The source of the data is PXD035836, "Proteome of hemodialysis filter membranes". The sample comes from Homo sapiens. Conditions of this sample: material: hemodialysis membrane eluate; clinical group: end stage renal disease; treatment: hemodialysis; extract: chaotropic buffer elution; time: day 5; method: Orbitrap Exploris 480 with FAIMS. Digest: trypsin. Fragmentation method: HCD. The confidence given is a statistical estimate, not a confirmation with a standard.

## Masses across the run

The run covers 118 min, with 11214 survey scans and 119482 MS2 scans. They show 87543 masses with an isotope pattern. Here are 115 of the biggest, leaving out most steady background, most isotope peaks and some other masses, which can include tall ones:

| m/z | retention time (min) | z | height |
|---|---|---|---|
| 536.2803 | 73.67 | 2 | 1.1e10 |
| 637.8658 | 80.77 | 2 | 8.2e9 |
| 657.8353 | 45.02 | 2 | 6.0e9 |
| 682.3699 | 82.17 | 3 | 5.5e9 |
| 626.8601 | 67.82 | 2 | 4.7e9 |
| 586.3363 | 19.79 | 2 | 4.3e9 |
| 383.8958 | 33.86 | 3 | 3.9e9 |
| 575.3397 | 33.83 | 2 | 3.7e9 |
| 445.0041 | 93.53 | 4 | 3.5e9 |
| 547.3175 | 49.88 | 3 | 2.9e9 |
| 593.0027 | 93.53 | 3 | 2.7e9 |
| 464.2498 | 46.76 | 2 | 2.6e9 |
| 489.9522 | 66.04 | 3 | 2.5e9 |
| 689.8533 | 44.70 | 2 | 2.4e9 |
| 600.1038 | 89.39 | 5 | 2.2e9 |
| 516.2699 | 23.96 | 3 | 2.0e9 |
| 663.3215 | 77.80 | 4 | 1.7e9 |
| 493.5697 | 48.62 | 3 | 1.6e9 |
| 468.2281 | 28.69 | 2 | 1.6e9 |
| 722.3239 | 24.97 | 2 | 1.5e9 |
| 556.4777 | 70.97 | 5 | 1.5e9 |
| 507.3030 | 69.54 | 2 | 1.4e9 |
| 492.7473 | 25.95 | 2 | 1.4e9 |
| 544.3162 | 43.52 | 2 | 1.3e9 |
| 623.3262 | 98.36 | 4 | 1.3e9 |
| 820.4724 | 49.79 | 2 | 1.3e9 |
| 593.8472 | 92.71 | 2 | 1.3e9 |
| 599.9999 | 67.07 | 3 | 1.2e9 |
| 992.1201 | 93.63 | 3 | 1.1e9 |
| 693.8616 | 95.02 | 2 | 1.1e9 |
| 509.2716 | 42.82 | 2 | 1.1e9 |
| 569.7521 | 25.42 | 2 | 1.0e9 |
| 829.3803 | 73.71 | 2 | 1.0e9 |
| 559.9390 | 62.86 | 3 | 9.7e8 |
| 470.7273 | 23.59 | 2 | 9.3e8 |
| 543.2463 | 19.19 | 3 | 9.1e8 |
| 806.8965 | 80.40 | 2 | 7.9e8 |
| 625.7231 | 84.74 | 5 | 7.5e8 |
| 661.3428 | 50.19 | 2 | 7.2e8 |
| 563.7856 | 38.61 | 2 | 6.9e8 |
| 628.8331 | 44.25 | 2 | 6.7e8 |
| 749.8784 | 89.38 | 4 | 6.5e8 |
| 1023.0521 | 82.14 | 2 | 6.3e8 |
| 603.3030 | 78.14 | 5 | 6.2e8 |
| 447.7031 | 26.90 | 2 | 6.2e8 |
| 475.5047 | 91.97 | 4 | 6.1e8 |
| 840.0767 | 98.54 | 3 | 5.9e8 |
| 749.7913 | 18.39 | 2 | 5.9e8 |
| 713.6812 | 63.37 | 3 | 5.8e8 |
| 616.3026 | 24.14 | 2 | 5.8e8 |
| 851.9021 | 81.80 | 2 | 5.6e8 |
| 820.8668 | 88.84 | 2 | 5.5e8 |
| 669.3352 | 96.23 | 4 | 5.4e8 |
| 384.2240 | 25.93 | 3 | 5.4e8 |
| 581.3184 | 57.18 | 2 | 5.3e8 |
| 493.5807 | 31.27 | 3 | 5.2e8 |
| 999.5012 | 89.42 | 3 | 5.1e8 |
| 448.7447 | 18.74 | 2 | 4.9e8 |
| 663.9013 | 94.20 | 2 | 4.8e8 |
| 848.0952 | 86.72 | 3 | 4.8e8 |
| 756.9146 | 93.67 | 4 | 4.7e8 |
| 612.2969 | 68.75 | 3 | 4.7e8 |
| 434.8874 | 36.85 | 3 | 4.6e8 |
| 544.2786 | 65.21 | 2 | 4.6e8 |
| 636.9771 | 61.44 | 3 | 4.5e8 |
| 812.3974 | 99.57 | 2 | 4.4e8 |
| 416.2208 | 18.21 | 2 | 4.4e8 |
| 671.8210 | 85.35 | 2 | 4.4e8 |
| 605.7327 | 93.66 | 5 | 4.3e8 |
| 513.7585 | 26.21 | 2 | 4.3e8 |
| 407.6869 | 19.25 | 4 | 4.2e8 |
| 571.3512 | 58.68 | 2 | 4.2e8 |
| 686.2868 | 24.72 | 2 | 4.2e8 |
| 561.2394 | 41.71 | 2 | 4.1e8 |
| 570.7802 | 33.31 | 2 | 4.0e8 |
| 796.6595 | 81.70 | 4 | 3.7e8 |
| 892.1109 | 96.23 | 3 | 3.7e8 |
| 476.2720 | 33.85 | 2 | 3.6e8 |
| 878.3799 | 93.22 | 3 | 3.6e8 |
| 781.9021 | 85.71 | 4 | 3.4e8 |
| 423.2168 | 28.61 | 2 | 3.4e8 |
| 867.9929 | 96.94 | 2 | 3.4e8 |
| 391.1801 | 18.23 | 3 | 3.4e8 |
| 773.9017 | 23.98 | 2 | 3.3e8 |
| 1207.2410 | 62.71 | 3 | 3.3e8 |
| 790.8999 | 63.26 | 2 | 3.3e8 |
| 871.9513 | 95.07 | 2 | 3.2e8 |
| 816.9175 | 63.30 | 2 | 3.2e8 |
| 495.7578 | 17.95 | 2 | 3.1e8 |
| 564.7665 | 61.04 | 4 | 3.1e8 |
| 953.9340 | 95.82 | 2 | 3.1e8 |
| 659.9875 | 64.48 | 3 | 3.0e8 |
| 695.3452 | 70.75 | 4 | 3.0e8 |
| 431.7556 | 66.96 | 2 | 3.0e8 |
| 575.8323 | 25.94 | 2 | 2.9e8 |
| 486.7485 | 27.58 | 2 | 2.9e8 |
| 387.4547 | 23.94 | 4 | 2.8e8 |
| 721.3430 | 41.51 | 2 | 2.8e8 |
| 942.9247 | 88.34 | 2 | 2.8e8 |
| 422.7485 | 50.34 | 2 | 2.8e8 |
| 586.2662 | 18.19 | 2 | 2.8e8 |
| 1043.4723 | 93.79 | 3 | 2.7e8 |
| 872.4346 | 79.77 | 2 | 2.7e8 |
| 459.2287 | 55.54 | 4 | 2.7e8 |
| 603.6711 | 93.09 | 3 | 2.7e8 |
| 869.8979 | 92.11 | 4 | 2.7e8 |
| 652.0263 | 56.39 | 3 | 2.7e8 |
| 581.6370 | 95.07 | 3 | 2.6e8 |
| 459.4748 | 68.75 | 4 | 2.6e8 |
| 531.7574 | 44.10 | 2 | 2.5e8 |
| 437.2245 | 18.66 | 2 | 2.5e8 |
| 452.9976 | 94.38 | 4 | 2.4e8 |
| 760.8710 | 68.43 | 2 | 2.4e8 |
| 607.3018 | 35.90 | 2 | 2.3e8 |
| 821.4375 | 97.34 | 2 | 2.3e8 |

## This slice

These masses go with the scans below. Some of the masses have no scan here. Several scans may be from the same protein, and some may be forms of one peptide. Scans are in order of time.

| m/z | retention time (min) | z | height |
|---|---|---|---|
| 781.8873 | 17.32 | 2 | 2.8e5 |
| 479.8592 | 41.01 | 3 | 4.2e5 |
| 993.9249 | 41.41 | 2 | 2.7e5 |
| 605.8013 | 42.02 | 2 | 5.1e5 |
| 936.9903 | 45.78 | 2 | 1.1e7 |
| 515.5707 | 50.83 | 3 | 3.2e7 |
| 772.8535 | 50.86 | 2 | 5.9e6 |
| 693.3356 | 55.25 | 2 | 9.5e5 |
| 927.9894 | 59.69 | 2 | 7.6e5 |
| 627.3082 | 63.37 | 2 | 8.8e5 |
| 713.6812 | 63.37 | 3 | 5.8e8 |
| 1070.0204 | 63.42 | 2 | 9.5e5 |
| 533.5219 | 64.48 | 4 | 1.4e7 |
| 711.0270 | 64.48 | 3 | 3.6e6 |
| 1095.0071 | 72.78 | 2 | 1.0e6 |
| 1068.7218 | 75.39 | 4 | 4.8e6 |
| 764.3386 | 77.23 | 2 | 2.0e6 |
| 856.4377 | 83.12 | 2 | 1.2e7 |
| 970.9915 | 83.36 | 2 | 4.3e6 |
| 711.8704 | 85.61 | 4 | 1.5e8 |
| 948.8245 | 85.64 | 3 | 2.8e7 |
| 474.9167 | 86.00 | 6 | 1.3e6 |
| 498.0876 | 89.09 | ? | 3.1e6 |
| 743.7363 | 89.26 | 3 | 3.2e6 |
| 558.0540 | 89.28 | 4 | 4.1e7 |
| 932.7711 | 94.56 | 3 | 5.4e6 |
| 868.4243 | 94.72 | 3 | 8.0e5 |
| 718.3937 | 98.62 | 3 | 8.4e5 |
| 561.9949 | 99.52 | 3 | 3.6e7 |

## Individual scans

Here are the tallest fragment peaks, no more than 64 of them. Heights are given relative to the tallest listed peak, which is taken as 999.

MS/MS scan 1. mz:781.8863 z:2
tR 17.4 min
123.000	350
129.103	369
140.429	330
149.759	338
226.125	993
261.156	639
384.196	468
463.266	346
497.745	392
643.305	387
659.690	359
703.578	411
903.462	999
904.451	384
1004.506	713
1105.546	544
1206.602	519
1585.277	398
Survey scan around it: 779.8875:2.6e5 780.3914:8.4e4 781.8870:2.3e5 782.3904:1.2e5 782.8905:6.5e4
ID: AGVETTTPSKQSN[+0.9840]NK
Certainty: 75%
Other contenders: AGVETTTPSKQ[+0.9840]SNNK 10%
Protein: Immunoglobulin lambda constant 2 (IGLC2, P0DOY2) (or a close relative)
Ions assigned, assuming the first:
261.16	y2
903.46	y8
1004.51	y9
1105.55	y10
1206.60	y11
129.10	y1-H2O
643.31	b13-NH3 2+

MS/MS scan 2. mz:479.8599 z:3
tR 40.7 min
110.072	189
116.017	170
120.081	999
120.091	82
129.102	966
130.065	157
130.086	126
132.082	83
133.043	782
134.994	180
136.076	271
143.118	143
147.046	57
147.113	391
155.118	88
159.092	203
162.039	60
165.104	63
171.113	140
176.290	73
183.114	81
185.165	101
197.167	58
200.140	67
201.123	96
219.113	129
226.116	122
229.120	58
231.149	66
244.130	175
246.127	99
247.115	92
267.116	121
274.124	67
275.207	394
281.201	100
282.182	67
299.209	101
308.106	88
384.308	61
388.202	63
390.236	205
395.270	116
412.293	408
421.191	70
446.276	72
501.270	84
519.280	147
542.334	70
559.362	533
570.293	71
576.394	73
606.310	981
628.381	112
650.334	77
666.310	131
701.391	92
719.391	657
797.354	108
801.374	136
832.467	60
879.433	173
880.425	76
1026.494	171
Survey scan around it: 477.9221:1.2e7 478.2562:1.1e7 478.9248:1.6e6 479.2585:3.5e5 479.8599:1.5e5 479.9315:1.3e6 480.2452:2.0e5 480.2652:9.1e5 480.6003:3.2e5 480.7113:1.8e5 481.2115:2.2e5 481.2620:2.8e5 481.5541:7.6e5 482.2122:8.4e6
ID: not identified
Seems to contain ions of: KAVLFC[+57.0215]LSEDKK (3+), giving y1 147.11, b2 200.14, y2 275.21, b3 299.21, y3 390.24, b4 412.29, y4 519.28, b5 559.36, y5 606.31, b6 719.39, y8 1026.49

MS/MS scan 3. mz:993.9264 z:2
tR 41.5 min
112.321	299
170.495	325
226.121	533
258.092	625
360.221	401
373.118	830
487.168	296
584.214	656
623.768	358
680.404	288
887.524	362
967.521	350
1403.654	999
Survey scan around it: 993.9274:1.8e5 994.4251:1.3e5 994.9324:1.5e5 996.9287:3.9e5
ID: PC[+57.0215]DPNPC[+57.0215]QNDGIC[+57.0215]VNVK
Certainty: 90%
Other contenders: none close
Protein: Meprin A subunit alpha (MEP1A, Q16819)
Ions assigned:
360.22	y3
1403.65	y12
258.09	b2
373.12	b3
584.21	b5

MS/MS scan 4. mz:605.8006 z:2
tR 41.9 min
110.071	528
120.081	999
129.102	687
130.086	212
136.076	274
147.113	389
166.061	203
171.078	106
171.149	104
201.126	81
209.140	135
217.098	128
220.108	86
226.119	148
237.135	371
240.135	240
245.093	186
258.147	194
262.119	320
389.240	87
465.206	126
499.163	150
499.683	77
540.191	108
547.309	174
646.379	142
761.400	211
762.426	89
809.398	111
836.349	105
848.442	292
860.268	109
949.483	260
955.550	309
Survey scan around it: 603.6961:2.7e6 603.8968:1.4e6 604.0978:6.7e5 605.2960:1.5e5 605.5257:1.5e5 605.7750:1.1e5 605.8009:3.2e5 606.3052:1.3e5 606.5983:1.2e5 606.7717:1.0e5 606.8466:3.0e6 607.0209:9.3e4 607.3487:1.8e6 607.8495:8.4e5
ID: FNTSDVSAIEK
Certainty: 99%
Other contenders: none close
Protein: Hexokinase-1 (HK1, P19367)
Ions assigned:
147.11	y1
389.24	y3
547.31	y5
646.38	y6
761.40	y7
848.44	y8
949.48	y9
262.12	b2
129.10	y1-H2O
130.09	y1-NH3
258.15	y2-H2O
245.09	b2-NH3
120.08	immonium F

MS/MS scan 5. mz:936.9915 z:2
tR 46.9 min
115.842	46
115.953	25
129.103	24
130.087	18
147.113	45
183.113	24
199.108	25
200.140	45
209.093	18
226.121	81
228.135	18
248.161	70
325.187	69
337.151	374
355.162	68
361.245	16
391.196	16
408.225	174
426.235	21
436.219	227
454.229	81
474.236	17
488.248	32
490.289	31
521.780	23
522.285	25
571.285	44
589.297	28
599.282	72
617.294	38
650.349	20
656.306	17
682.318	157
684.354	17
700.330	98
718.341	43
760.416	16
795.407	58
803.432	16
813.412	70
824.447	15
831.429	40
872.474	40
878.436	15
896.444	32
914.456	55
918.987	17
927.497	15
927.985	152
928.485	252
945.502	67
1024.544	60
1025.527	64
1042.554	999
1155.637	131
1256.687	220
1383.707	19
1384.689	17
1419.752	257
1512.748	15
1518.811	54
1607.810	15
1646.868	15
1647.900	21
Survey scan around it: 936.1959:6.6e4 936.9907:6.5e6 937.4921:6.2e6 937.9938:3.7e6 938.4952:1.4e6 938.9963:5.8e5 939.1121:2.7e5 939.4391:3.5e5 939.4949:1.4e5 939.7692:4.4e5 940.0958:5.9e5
ID: EPQVYTLPPSRDELTK
Certainty: 99%
Other contenders: none close
Protein: Immunoglobulin gamma-1 heavy chain (P0DOX5) (or a close relative)
Ions assigned:
147.11	y1
248.16	y2
361.25	y3
490.29	y4
945.50	y8
1042.55	y9
521.78	y9 2+
1155.64	y10
1256.69	y11
1419.75	y12
1518.81	y13
1646.87	y14
872.47	y15 2+
355.16	b3
454.23	b4
617.29	b5
718.34	b6
831.43	b7
928.49	b8
1025.53	b9
1383.71	b12
1512.75	b13
813.41	b14 2+
129.10	y1-H2O
130.09	y1-NH3
927.50	y8-H2O
1024.54	y9-H2O
209.09	b2-H2O
337.15	b3-H2O
436.22	b4-H2O
599.28	b5-H2O
700.33	b6-H2O
1607.81	b14-H2O
199.11	a2
426.24	a4
589.30	a5
803.43	a7
927.99	parent-H2O 2+
200.14	internal QV-CO
226.12	internal PQ
228.14	internal QV
325.19	internal PQV
391.20	internal QVY
488.25	internal PQVY
682.32	internal PPSRDE
522.29	y9 2+ 13C

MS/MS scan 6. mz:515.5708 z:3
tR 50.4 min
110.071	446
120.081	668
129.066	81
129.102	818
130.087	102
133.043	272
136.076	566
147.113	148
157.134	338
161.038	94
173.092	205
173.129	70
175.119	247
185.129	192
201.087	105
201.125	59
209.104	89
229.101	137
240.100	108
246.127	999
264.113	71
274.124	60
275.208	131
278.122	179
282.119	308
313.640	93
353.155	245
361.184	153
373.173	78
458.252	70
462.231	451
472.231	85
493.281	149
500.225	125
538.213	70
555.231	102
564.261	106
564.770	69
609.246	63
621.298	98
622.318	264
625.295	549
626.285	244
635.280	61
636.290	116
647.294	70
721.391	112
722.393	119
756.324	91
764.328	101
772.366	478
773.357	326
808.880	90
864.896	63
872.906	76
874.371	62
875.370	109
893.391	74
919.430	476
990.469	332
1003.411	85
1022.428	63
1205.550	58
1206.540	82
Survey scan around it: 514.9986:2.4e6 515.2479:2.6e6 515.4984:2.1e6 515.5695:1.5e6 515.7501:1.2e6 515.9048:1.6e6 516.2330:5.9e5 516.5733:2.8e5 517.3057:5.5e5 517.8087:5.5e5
ID: C[+57.0215]ISGHAFFYTGER
Certainty: 99%
Other contenders: none close
Protein: Meprin A subunit alpha (MEP1A, Q16819)
Ions assigned:
175.12	y1
361.18	y3
462.23	y4
625.30	y5
772.37	y6
919.43	y7
990.47	y8
636.29	y11 2+
274.12	b2
555.23	b5
278.12	b5 2+
313.64	b6 2+
133.04	a1
246.13	a2
173.13	internal IS-CO
201.13	internal IS
209.10	internal HA
282.12	internal SGH
353.16	internal SGHA
110.07	immonium H
120.08	immonium F
136.08	immonium Y

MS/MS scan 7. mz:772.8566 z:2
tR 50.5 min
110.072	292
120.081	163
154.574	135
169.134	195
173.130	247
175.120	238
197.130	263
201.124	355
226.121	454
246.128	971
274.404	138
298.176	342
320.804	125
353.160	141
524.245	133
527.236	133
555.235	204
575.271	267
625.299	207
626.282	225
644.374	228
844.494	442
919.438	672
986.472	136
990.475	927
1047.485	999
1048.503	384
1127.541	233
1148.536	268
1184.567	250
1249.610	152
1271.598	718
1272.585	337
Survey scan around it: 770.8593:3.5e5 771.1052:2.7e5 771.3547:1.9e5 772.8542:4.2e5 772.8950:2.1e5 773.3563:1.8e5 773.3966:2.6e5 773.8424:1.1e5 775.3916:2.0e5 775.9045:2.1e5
The same neutral mass as scan 6, at another charge and at about the same time. Shared peaks include that scan's b5, y1, y5, y7 and y8.
ID: C[+57.0215]ISGHAFFYTGER
Certainty: 99%
Other contenders: none close
Protein: Meprin A subunit alpha (MEP1A, Q16819)
Ions assigned:
175.12	y1
625.30	y5
919.44	y7
990.48	y8
1127.54	y9
1184.57	y10
1271.60	y11
555.24	b5
626.28	b6
246.13	a2
173.13	internal IS-CO
201.12	internal IS
353.16	internal SGHA
110.07	immonium H
120.08	immonium F

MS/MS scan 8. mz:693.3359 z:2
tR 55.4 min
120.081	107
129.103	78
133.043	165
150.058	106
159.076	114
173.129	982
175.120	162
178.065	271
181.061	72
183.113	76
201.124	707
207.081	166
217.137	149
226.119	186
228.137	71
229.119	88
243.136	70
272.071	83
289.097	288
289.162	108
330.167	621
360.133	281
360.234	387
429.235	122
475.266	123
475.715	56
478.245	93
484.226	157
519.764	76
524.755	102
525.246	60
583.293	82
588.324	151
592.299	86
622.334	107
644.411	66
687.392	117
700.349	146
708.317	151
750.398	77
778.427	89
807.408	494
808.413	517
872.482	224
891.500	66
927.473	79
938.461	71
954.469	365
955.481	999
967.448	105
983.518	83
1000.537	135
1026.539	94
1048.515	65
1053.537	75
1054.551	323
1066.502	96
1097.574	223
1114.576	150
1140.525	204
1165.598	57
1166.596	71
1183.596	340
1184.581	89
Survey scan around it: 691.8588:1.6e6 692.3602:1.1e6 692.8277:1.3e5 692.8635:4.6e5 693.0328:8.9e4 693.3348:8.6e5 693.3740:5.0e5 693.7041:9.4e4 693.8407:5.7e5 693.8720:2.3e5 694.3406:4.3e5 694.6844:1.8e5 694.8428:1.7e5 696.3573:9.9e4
ID: C[+57.0215]QAVQVHGSVLGM
Certainty: 99%
Other contenders: none close
Protein: Meprin A subunit alpha (MEP1A, Q16819)
Ions assigned:
150.06	y1
207.08	y2
700.35	y7
927.47	y9
1026.54	y10
1097.57	y11
289.10	b2
360.13	b3
967.45	b9
484.23	b9 2+
1066.50	b10
272.07	b2-NH3
475.72	b9-NH3 2+
1048.52	b10-H2O
524.76	b10-H2O 2+
525.25	b10-NH3 2+
133.04	a1

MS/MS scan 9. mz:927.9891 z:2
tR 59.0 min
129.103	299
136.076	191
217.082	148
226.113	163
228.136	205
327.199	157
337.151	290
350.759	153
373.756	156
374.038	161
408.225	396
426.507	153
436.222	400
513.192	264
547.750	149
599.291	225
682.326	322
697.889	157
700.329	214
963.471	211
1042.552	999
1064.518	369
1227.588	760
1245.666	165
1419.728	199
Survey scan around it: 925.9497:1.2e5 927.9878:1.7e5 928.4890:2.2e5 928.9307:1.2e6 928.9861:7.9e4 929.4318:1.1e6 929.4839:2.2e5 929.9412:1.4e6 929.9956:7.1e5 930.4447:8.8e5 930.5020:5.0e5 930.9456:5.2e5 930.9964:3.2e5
ID: [-18.0106]-EPQVYTLPPSRDELTK
Certainty: 40%
Other contenders: none close
Protein: Immunoglobulin gamma-1 heavy chain (P0DOX5) (or a close relative), if the peptide is right
Ions assigned:
1042.55	y9
1419.73	y12
337.15	b3
436.22	b4
599.29	b5
700.33	b6
129.10	y1-H2O
682.33	b6-H2O
408.23	a4
228.14	internal QV
136.08	immonium Y

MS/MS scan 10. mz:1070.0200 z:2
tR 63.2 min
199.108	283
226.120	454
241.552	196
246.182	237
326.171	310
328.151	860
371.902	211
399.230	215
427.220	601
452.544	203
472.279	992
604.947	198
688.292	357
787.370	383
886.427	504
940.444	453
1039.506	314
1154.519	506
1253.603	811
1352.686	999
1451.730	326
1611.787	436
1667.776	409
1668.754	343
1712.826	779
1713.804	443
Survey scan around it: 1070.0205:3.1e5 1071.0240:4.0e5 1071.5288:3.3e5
ID: TPEVTC[+57.0215]VVVDVSHEDPEVK
Certainty: 99%
Other contenders: none close
Protein: Immunoglobulin gamma-1 heavy chain (P0DOX5) (or a close relative)
Ions assigned:
246.18	y2
472.28	y4
940.44	y8
1039.51	y9
1154.52	y10
1253.60	y11
1352.69	y12
1451.73	y13
1611.79	y14
1712.83	y15
199.11	b2
328.15	b3
427.22	b4
688.29	b6
787.37	b7
886.43	b8
1667.78	b15
326.17	internal PEV

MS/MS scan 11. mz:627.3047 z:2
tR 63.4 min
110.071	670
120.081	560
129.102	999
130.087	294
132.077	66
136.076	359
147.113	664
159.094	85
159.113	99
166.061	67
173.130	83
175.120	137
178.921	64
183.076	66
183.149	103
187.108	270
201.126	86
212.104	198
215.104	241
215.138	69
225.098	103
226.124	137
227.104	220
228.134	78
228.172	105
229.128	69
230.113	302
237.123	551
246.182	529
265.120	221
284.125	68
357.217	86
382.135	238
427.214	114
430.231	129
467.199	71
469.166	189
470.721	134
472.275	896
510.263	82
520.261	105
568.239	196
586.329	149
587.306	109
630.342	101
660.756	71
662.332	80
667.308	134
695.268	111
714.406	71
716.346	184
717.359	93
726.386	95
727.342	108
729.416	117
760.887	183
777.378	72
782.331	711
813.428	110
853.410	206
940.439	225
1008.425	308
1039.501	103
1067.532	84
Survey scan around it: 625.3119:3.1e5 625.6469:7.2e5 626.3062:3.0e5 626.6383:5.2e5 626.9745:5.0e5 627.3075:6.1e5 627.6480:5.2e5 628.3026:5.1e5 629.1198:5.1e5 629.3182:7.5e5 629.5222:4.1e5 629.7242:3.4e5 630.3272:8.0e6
Against scan 10, this peptide measures about 885.43 Da lighter. Recurring here: that scan's y2, y4, y8 and y9. Shifted by that mass: scan 10's b15 to 782.33 (b7 here).
ID: VDVSHEDPEVK
Certainty: 99%
Other contenders: none close
Protein: Immunoglobulin gamma-1 heavy chain (P0DOX5) (or a close relative)
Ions assigned:
147.11	y1
246.18	y2
472.28	y4
587.31	y5
716.35	y6
853.41	y7
427.21	y7 2+
940.44	y8
470.72	y8 2+
1039.50	y9
520.26	y9 2+
215.10	b2
667.31	b6
782.33	b7
1008.43	b9
129.10	y1-H2O
130.09	y1-NH3
228.17	y2-H2O
357.22	y3-H2O
187.11	a2
225.10	internal SH
227.10	internal PE
382.14	internal HED
469.17	internal SHED
110.07	immonium H

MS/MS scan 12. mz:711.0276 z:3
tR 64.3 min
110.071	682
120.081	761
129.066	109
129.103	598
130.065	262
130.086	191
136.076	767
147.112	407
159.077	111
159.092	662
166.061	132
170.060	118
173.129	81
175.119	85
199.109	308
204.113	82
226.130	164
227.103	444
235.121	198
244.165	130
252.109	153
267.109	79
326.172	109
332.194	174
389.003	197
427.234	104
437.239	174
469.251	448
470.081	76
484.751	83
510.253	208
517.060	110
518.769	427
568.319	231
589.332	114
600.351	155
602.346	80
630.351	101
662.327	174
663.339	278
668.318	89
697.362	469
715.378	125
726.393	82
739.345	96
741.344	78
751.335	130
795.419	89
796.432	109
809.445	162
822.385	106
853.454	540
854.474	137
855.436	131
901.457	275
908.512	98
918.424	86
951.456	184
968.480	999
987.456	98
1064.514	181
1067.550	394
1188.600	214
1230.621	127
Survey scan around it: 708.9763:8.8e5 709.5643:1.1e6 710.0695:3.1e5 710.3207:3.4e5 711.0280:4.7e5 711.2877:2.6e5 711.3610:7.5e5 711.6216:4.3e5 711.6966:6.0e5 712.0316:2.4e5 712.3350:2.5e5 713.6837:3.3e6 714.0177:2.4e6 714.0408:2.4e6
ID: PEVKFNWYVDGVEVHNAK
Certainty: 99%
Other contenders: none close
Protein: Immunoglobulin gamma-1 heavy chain (P0DOX5) (or a close relative)
Ions assigned:
147.11	y1
332.19	y3
469.25	y4
568.32	y5
697.36	y6
796.43	y7
853.45	y8
427.23	y8 2+
968.48	y9
484.75	y9 2+
1067.55	y10
1230.62	y11
227.10	b2
326.17	b3
715.38	b6
901.46	b7
1064.51	b8
668.32	b11 2+
129.10	y1-H2O
130.09	y1-NH3
951.46	y9-NH3
437.24	b4-NH3
199.11	a2
252.11	internal HN
110.07	immonium H
120.08	immonium F
136.08	immonium Y
159.09	immonium W

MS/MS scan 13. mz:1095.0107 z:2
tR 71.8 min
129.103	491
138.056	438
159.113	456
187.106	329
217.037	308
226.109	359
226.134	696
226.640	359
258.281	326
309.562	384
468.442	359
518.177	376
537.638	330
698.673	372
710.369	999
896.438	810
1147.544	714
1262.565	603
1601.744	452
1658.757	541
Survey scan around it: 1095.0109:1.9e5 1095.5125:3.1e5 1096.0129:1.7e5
ID: SVENTGPLEDHNWPQYFR
Certainty: 90%
Other contenders: none close
Protein: Meprin A subunit alpha (MEP1A, Q16819)
Ions assigned:
710.37	y5
896.44	y6
1147.54	y8
1262.57	y9
1601.74	y12
1658.76	y13
187.11	b2
159.11	a2

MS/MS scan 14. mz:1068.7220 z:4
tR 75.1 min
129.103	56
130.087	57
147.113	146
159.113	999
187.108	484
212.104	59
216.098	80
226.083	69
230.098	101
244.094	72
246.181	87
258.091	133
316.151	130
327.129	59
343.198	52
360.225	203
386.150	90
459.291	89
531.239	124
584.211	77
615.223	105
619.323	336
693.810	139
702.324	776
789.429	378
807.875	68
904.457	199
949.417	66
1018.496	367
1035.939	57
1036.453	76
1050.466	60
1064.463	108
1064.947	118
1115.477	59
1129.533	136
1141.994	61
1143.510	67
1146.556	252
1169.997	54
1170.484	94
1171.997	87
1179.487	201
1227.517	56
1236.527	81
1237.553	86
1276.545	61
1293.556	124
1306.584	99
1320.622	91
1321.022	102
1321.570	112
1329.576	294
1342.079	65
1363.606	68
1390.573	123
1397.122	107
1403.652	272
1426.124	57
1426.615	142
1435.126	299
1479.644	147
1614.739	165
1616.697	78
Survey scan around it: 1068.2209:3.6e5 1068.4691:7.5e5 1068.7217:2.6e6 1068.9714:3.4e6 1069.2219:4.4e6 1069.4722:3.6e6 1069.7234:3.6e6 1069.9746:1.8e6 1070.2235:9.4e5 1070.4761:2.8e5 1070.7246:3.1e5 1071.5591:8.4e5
ID: SVENTGPLEDHNWPQYFRDPC[+57.0215]DPNPC[+57.0215]QNDGIC[+57.0215]VNVK
Certainty: 99%
Other contenders: none close
Protein: Meprin A subunit alpha (MEP1A, Q16819)
Ions assigned:
147.11	y1
246.18	y2
360.23	y3
459.29	y4
619.32	y5
789.43	y7
904.46	y8
1018.50	y9
1146.56	y10
1306.58	y11
1403.65	y12
702.32	y12 2+
1614.74	y14
807.88	y14 2+
1397.12	y23 2+
187.11	b2
316.15	b3
531.24	b5
1293.56	b12
1479.64	b13
1143.51	b19 2+
1329.58	b22 2+
1435.13	b24 2+
129.10	y1-H2O
130.09	y1-NH3
343.20	y3-NH3
1129.53	y10-NH3
693.81	y12-NH3 2+
1276.55	b12-NH3
1426.12	b24-H2O 2+
1426.62	b24-NH3 2+
159.11	a2
1064.46	parent-NH3 4+
212.10	internal PN
216.10	internal NT
226.08	internal EN-H2O
230.10	internal PC[+57.0215]-CO
244.09	internal EN
258.09	internal PC[+57.0215]
327.13	internal DPN
386.15	internal PC[+57.0215]Q
584.21	internal PC[+57.0215]DPN
615.22	internal PC[+57.0215]QND

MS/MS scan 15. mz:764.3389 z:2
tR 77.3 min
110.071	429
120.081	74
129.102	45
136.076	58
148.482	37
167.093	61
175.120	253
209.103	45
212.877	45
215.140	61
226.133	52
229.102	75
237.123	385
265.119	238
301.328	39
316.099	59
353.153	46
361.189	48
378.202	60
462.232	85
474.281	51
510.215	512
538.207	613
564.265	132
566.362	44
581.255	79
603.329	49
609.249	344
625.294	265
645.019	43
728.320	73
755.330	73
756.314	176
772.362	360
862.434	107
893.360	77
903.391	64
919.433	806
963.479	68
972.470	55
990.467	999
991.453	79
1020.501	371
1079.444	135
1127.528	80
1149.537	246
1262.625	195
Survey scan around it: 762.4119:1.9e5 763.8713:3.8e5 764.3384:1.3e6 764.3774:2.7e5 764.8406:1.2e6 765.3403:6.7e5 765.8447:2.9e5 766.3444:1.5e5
Against scan 6, this peptide measures about 17.03 Da lighter. The peaks in common include scan 6's y1, y4, y5, y6, y7 and y8. Moved by the same mass: scan 6's b5 to 538.21.
ID: C[+39.9949]ISGHAFFYTGER
Certainty: 70%
Other contenders: none close
Protein: Meprin A subunit alpha (MEP1A, Q16819), if the peptide is right
Ions assigned:
175.12	y1
462.23	y4
625.29	y5
772.36	y6
919.43	y7
990.47	y8
1127.53	y9
564.27	y9 2+
538.21	b5
609.25	b6
756.31	b7
903.39	b8
229.10	a2
510.22	a5
728.32	a7
755.33	parent-H2O 2+
209.10	internal HA
237.12	internal YT-CO
265.12	internal YT
110.07	immonium H
120.08	immonium F
136.08	immonium Y

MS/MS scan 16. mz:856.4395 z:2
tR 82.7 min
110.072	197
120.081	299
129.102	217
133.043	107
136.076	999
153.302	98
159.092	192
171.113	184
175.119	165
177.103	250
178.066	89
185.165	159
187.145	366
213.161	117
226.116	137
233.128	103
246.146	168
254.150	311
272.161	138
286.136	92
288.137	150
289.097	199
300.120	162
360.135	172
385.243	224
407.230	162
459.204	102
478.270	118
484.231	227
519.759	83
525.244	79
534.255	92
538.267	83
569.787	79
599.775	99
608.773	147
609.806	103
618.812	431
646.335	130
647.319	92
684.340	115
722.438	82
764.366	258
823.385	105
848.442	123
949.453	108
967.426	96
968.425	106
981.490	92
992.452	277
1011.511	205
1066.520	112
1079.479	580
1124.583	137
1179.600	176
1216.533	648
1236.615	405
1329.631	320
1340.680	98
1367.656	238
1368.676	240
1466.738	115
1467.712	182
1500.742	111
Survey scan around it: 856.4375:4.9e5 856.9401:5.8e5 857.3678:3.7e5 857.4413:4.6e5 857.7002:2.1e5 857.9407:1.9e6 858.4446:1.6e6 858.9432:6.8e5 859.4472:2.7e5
Relative to scan 8, the neutral mass is about 326.21 Da heavier. The peaks in common include that scan's b2, b3, b9, b9 2+ and b10.
ID: C[+57.0215]QAVQVHGSVLGMVIGG
Certainty: 99%
Other contenders: none close
Protein: Meprin A subunit alpha (MEP1A, Q16819)
Ions assigned:
246.15	y3
289.10	b2
360.14	b3
459.20	b4
823.39	b7
967.43	b9
484.23	b9 2+
1066.52	b10
1179.60	b11
1236.62	b12
618.81	b12 2+
1367.66	b13
684.34	b13 2+
1466.74	b14
525.24	b10-NH3 2+
609.81	b12-H2O 2+
133.04	a1
288.14	internal GMV
110.07	immonium H
968.43	b9 13C

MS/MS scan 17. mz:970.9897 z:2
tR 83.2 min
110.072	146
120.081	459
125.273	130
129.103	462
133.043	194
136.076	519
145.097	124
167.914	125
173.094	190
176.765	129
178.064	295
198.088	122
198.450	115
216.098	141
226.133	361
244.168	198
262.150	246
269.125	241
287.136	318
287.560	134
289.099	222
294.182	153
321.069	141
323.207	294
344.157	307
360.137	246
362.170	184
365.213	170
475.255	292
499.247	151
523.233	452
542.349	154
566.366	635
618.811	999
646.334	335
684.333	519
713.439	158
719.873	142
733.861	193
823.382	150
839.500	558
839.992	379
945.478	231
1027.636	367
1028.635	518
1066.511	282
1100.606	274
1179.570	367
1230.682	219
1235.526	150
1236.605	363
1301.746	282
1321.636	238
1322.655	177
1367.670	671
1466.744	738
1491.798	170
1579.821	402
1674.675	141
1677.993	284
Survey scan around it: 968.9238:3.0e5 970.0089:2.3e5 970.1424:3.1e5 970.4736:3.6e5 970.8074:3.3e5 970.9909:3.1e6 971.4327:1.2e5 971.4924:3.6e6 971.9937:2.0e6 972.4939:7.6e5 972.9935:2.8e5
Against scan 16, the neutral mass is about 229.10 Da heavier. Shared peaks include scan 16's b3, b7, b10, b12, b12 2+, b13, b13 2+ and b14. Shifted by that mass: scan 16's y3 to 475.26 (y6 here).
ID: C[+57.0215]QAVQVHGSVLGMVIGGTAG
Certainty: 90%
Other contenders: none close
Protein: Meprin A subunit alpha (MEP1A, Q16819)
Ions assigned:
362.17	y5
475.26	y6
289.10	b2
360.14	b3
823.38	b7
1066.51	b10
1236.61	b12
618.81	b12 2+
1367.67	b13
684.33	b13 2+
1466.74	b14
733.86	b14 2+
1579.82	b15
287.14	y4-H2O
344.16	y5-H2O
1100.61	y13-H2O
133.04	a1
198.09	internal GGT-H2O
216.10	internal GGT
110.07	immonium H

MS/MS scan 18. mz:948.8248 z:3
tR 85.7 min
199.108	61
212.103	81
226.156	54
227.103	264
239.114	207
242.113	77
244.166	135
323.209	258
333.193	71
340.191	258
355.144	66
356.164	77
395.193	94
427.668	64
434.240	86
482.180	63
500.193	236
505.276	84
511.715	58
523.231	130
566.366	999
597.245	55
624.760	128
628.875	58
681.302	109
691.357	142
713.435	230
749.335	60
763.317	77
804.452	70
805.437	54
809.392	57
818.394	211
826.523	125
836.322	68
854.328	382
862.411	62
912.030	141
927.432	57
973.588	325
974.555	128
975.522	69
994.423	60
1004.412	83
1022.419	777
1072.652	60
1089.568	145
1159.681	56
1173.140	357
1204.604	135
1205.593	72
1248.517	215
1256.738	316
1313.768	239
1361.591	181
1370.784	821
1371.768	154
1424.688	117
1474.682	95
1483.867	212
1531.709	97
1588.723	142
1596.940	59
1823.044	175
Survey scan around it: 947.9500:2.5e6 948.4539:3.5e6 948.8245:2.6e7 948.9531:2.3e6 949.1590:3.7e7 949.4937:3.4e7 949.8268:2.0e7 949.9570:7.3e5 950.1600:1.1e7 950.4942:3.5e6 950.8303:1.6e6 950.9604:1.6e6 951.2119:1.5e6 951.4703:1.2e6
ID: THTC[+57.0215]PPC[+57.0215]PAPELLGGPSVFLFPPKPK
Certainty: 98%
Other contenders: none close
Protein: Immunoglobulin gamma-1 heavy chain (P0DOX5) (or a close relative)
Ions assigned:
244.17	y2
566.37	y5
713.44	y6
826.52	y7
973.59	y8
1072.65	y9
1159.68	y10
1256.74	y11
628.88	y11 2+
1313.77	y12
1370.78	y13
1483.87	y14
1596.94	y15
1823.04	y17
912.03	y17 2+
1173.14	y22 2+
239.11	b2
500.19	b4
597.25	b5
854.33	b7
427.67	b7 2+
1022.42	b9
511.72	b9 2+
1248.52	b11
624.76	b11 2+
1361.59	b12
681.30	b12 2+
1474.68	b13
1531.71	b14
1588.72	b15
226.16	y2-H2O
482.18	b4-H2O
836.32	b7-H2O
1004.41	b9-H2O
927.43	b18-H2O 2+
994.42	a9
199.11	internal PE-CO
212.10	internal GGP
227.10	internal PE
242.11	internal GPS
323.21	internal PPK
355.14	internal C[+57.0215]PP
395.19	internal PAPE
523.23	internal PPC[+57.0215]PA

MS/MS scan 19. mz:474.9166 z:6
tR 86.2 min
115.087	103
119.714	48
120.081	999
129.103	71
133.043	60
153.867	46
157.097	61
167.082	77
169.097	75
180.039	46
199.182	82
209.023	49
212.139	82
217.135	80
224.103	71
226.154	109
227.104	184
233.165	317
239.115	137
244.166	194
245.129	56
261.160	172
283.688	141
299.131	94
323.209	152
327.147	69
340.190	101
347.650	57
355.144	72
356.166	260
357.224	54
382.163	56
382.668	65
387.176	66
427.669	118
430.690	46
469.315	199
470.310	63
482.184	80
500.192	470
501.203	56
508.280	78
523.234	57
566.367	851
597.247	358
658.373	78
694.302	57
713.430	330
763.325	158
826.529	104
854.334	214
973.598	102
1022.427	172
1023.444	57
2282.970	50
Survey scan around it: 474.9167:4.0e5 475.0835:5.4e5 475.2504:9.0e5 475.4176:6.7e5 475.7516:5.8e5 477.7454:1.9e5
Same neutral mass as scan 18, in a different charge state. The peaks in common include scan 18's b7, b7 2+, b9, y2, y5, y6, y7 and y8.
ID: THTC[+57.0215]PPC[+57.0215]PAPELLGGPSVFLFPPKPK
Certainty: 90%
Other contenders: none close
Protein: Immunoglobulin gamma-1 heavy chain (P0DOX5) (or a close relative)
Ions assigned:
244.17	y2
469.32	y4
566.37	y5
283.69	y5 2+
713.43	y6
357.22	y6 2+
826.53	y7
973.60	y8
239.12	b2
500.19	b4
597.25	b5
299.13	b5 2+
694.30	b6
347.65	b6 2+
854.33	b7
427.67	b7 2+
1022.43	b9
129.10	y1-H2O
226.15	y2-H2O
482.18	b4-H2O
169.10	internal PA
217.14	internal FP-CO
227.10	internal PE
233.17	internal FL-CO
245.13	internal FP
261.16	internal FL
323.21	internal PPK
340.19	internal PEL
355.14	internal C[+57.0215]PP
508.28	internal PAPEL
523.23	internal PPC[+57.0215]PA
120.08	immonium F
133.04	immonium C(cam)

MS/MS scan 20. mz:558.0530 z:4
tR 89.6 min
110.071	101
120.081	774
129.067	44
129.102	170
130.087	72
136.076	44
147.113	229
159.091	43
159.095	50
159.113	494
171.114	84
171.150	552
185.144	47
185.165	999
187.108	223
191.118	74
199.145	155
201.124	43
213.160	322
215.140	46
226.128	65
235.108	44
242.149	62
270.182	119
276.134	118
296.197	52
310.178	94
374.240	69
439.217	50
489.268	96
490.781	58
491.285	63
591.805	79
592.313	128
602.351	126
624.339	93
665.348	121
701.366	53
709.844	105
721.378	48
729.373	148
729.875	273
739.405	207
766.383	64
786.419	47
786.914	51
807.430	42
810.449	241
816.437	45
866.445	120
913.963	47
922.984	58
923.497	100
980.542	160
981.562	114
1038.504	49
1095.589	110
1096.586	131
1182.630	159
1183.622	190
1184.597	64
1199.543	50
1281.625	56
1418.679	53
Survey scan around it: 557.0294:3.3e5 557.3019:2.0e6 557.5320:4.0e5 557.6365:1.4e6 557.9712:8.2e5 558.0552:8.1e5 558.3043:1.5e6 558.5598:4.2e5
ID: VVSVLTVLHQDWLN[+0.9840]GKEYK
Certainty: 85%
Other contenders: VVSVLTVLHQ[+0.9840]DWLNGKEYK 10%
Protein: Immunoglobulin gamma-1 heavy chain (P0DOX5) (or a close relative)
Ions assigned, assuming the first:
147.11	y1
310.18	y2
439.22	y3
624.34	y5
1281.63	y10
1418.68	y11
709.84	y11 2+
766.38	y12 2+
866.45	y14 2+
922.98	y15 2+
199.15	b2
129.10	y1-H2O
130.09	y1-NH3
171.15	a2
110.07	immonium H
136.08	immonium Y
159.09	immonium W

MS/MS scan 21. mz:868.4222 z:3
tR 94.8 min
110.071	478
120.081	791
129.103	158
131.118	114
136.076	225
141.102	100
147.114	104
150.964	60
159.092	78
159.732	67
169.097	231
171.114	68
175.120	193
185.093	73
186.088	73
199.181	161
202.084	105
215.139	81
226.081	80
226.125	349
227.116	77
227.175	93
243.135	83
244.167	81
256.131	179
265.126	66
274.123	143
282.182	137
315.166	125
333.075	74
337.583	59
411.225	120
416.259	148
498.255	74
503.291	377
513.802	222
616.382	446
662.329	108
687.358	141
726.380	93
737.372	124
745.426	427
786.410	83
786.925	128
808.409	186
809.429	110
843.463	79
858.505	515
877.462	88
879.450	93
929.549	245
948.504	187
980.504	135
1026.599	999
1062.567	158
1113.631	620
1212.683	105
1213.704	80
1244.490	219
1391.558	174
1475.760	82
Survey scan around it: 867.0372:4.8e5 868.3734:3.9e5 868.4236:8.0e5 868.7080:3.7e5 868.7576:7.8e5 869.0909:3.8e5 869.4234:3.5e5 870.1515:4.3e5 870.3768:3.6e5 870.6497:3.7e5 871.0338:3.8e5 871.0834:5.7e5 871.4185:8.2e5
ID: GQGDLELEDGDDFVSPALELSGALR
Certainty: 99%
Other contenders: none close
Protein: Nidogen-1 (NID1, P14543)
Ions assigned:
175.12	y1
416.26	y4
503.29	y5
616.38	y6
745.43	y7
858.51	y8
929.55	y9
1026.60	y10
513.80	y10 2+
1113.63	y11
1212.68	y12
186.09	b2
1244.49	b12
1391.56	b13
786.41	y15-H2O 2+
226.08	b3-NH3
141.10	internal PA-CO
169.10	internal PA
185.09	internal SP
215.14	internal LE-CO
243.14	internal LE
256.13	internal SPA
282.18	internal PAL
411.23	internal PALE
120.08	immonium F

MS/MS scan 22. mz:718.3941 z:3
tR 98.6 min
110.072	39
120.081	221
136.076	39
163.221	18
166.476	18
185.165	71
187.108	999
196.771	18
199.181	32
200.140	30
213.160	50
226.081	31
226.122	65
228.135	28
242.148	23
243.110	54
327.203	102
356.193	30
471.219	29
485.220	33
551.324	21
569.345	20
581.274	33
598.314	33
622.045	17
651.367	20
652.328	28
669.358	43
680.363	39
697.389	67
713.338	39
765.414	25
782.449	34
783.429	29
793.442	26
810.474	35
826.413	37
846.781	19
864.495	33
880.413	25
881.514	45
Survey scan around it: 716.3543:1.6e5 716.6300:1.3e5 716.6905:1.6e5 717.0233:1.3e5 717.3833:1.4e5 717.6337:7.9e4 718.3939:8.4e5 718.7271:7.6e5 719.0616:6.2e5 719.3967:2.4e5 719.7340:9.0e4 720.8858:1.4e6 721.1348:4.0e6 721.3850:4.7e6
ID: LVNLQELALNQNQLDFLPA
Certainty: 90%
Other contenders: none close
Protein: Platelet glycoprotein V (GP5, P40197)
Ions assigned:
187.11	y2
213.16	b2
327.20	b3
697.39	b6
810.47	b7
881.51	b8
551.32	b5-NH3
680.36	b6-NH3
793.44	b7-NH3
185.17	a2
200.14	internal NL-CO
228.14	internal NL
242.15	internal LQ
243.11	internal NQ
356.19	internal NLQ
471.22	internal NQLD
120.08	immonium F

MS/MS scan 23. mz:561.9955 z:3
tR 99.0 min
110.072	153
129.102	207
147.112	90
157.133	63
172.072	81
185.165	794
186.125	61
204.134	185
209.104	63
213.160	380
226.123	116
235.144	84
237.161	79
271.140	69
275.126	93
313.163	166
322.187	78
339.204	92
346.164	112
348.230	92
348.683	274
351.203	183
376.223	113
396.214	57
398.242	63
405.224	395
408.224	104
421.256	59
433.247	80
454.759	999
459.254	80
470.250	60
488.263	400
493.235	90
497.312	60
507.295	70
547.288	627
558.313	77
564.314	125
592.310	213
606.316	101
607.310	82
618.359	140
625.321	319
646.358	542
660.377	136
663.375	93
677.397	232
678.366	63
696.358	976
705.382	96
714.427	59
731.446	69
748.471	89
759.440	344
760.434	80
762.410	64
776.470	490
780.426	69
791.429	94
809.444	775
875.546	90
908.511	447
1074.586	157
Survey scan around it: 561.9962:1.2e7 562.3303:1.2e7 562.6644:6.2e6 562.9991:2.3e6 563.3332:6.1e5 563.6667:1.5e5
ID: HALSIWLSVIVFGNK
Certainty: 80%
Other contenders: none close
Protein: Solute carrier family 35 member E2B (SLC35E2B, P0CK96), if the peptide is right
Ions assigned:
147.11	y1
564.31	y5
677.40	y6
339.20	y6 2+
776.47	y7
209.10	b2
322.19	b3
908.51	b8
454.76	b8 2+
129.10	y1-H2O
547.29	y5-NH3
660.38	y6-NH3
759.44	y7-NH3
760.43	b14-H2O 2+
110.07	immonium H

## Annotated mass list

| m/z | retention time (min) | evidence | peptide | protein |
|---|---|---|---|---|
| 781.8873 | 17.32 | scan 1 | AGVETTTPSKQSN[+0.9840]NK (site uncertain) | IGLC2 (or a close relative) |
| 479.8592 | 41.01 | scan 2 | unlabelled | - |
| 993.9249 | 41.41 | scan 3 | PC[+57.0215]DPNPC[+57.0215]QNDGIC[+57.0215]VNVK | MEP1A |
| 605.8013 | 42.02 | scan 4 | FNTSDVSAIEK | HK1 |
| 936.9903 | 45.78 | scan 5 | EPQVYTLPPSRDELTK | Immunoglobulin gamma-1 heavy chain (P0DOX5) (or a close relative) |
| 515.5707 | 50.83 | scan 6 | C[+57.0215]ISGHAFFYTGER | MEP1A |
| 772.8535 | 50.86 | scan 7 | C[+57.0215]ISGHAFFYTGER | MEP1A |
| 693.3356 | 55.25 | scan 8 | C[+57.0215]QAVQVHGSVLGM | MEP1A |
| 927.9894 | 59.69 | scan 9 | [-18.0106]-EPQVYTLPPSRDELTK (only a guess) | Immunoglobulin gamma-1 heavy chain (P0DOX5) (or a close relative), if the peptide is right |
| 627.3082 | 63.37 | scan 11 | VDVSHEDPEVK | Immunoglobulin gamma-1 heavy chain (P0DOX5) (or a close relative) |
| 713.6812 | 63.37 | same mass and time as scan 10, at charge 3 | TPEVTC[+57.0215]VVVDVSHEDPEVK | Immunoglobulin gamma-1 heavy chain (P0DOX5) (or a close relative) |
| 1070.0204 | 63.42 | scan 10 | TPEVTC[+57.0215]VVVDVSHEDPEVK | Immunoglobulin gamma-1 heavy chain (P0DOX5) (or a close relative) |
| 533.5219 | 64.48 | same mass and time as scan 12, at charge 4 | PEVKFNWYVDGVEVHNAK | Immunoglobulin gamma-1 heavy chain (P0DOX5) (or a close relative) |
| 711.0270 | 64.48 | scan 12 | PEVKFNWYVDGVEVHNAK | Immunoglobulin gamma-1 heavy chain (P0DOX5) (or a close relative) |
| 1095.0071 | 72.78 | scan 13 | SVENTGPLEDHNWPQYFR | MEP1A |
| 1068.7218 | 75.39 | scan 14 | SVENTGPLEDHNWPQYFRDPC[+57.0215]DPNPC[+57.0215]QNDGIC[+57.0215]VNVK | MEP1A |
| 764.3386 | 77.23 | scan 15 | C[+39.9949]ISGHAFFYTGER (uncertain) | MEP1A, if the peptide is right |
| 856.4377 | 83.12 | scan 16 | C[+57.0215]QAVQVHGSVLGMVIGG | MEP1A |
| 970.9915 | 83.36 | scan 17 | C[+57.0215]QAVQVHGSVLGMVIGGTAG | MEP1A |
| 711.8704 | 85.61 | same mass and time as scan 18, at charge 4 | THTC[+57.0215]PPC[+57.0215]PAPELLGGPSVFLFPPKPK | Immunoglobulin gamma-1 heavy chain (P0DOX5) (or a close relative) |
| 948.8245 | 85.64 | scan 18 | THTC[+57.0215]PPC[+57.0215]PAPELLGGPSVFLFPPKPK | Immunoglobulin gamma-1 heavy chain (P0DOX5) (or a close relative) |
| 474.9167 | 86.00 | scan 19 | THTC[+57.0215]PPC[+57.0215]PAPELLGGPSVFLFPPKPK | Immunoglobulin gamma-1 heavy chain (P0DOX5) (or a close relative) |
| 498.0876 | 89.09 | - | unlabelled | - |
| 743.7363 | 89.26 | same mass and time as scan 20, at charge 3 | VVSVLTVLHQDWLN[+0.9840]GKEYK (site uncertain) | Immunoglobulin gamma-1 heavy chain (P0DOX5) (or a close relative) |
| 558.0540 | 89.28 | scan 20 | VVSVLTVLHQDWLN[+0.9840]GKEYK (site uncertain) | Immunoglobulin gamma-1 heavy chain (P0DOX5) (or a close relative) |
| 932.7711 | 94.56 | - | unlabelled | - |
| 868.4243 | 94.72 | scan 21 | GQGDLELEDGDDFVSPALELSGALR | NID1 |
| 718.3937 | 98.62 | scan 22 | LVNLQELALNQNQLDFLPA | GP5 |
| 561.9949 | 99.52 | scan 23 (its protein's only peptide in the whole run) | HALSIWLSVIVFGNK (uncertain) | SLC35E2B, if the peptide is right (rests on one peptide) |

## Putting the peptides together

- Scans 3, 6, 7, 8, 13, 14, 16 and 17: 7 peptides of Meprin A subunit alpha (MEP1A, Q16819). These scans cover residues 654-689 and 696-728 of its 746 residues. Scan 15 may belong here too.
- Scans 5, 10, 11, 12, 18, 19 and 20: 6 peptides of Immunoglobulin gamma-1 heavy chain (P0DOX5). These scans cover residues 225-250, 258-290, 304-322 and 347-362 of its 449 residues. Each could also come from a close relative. Scan 9 may belong here too.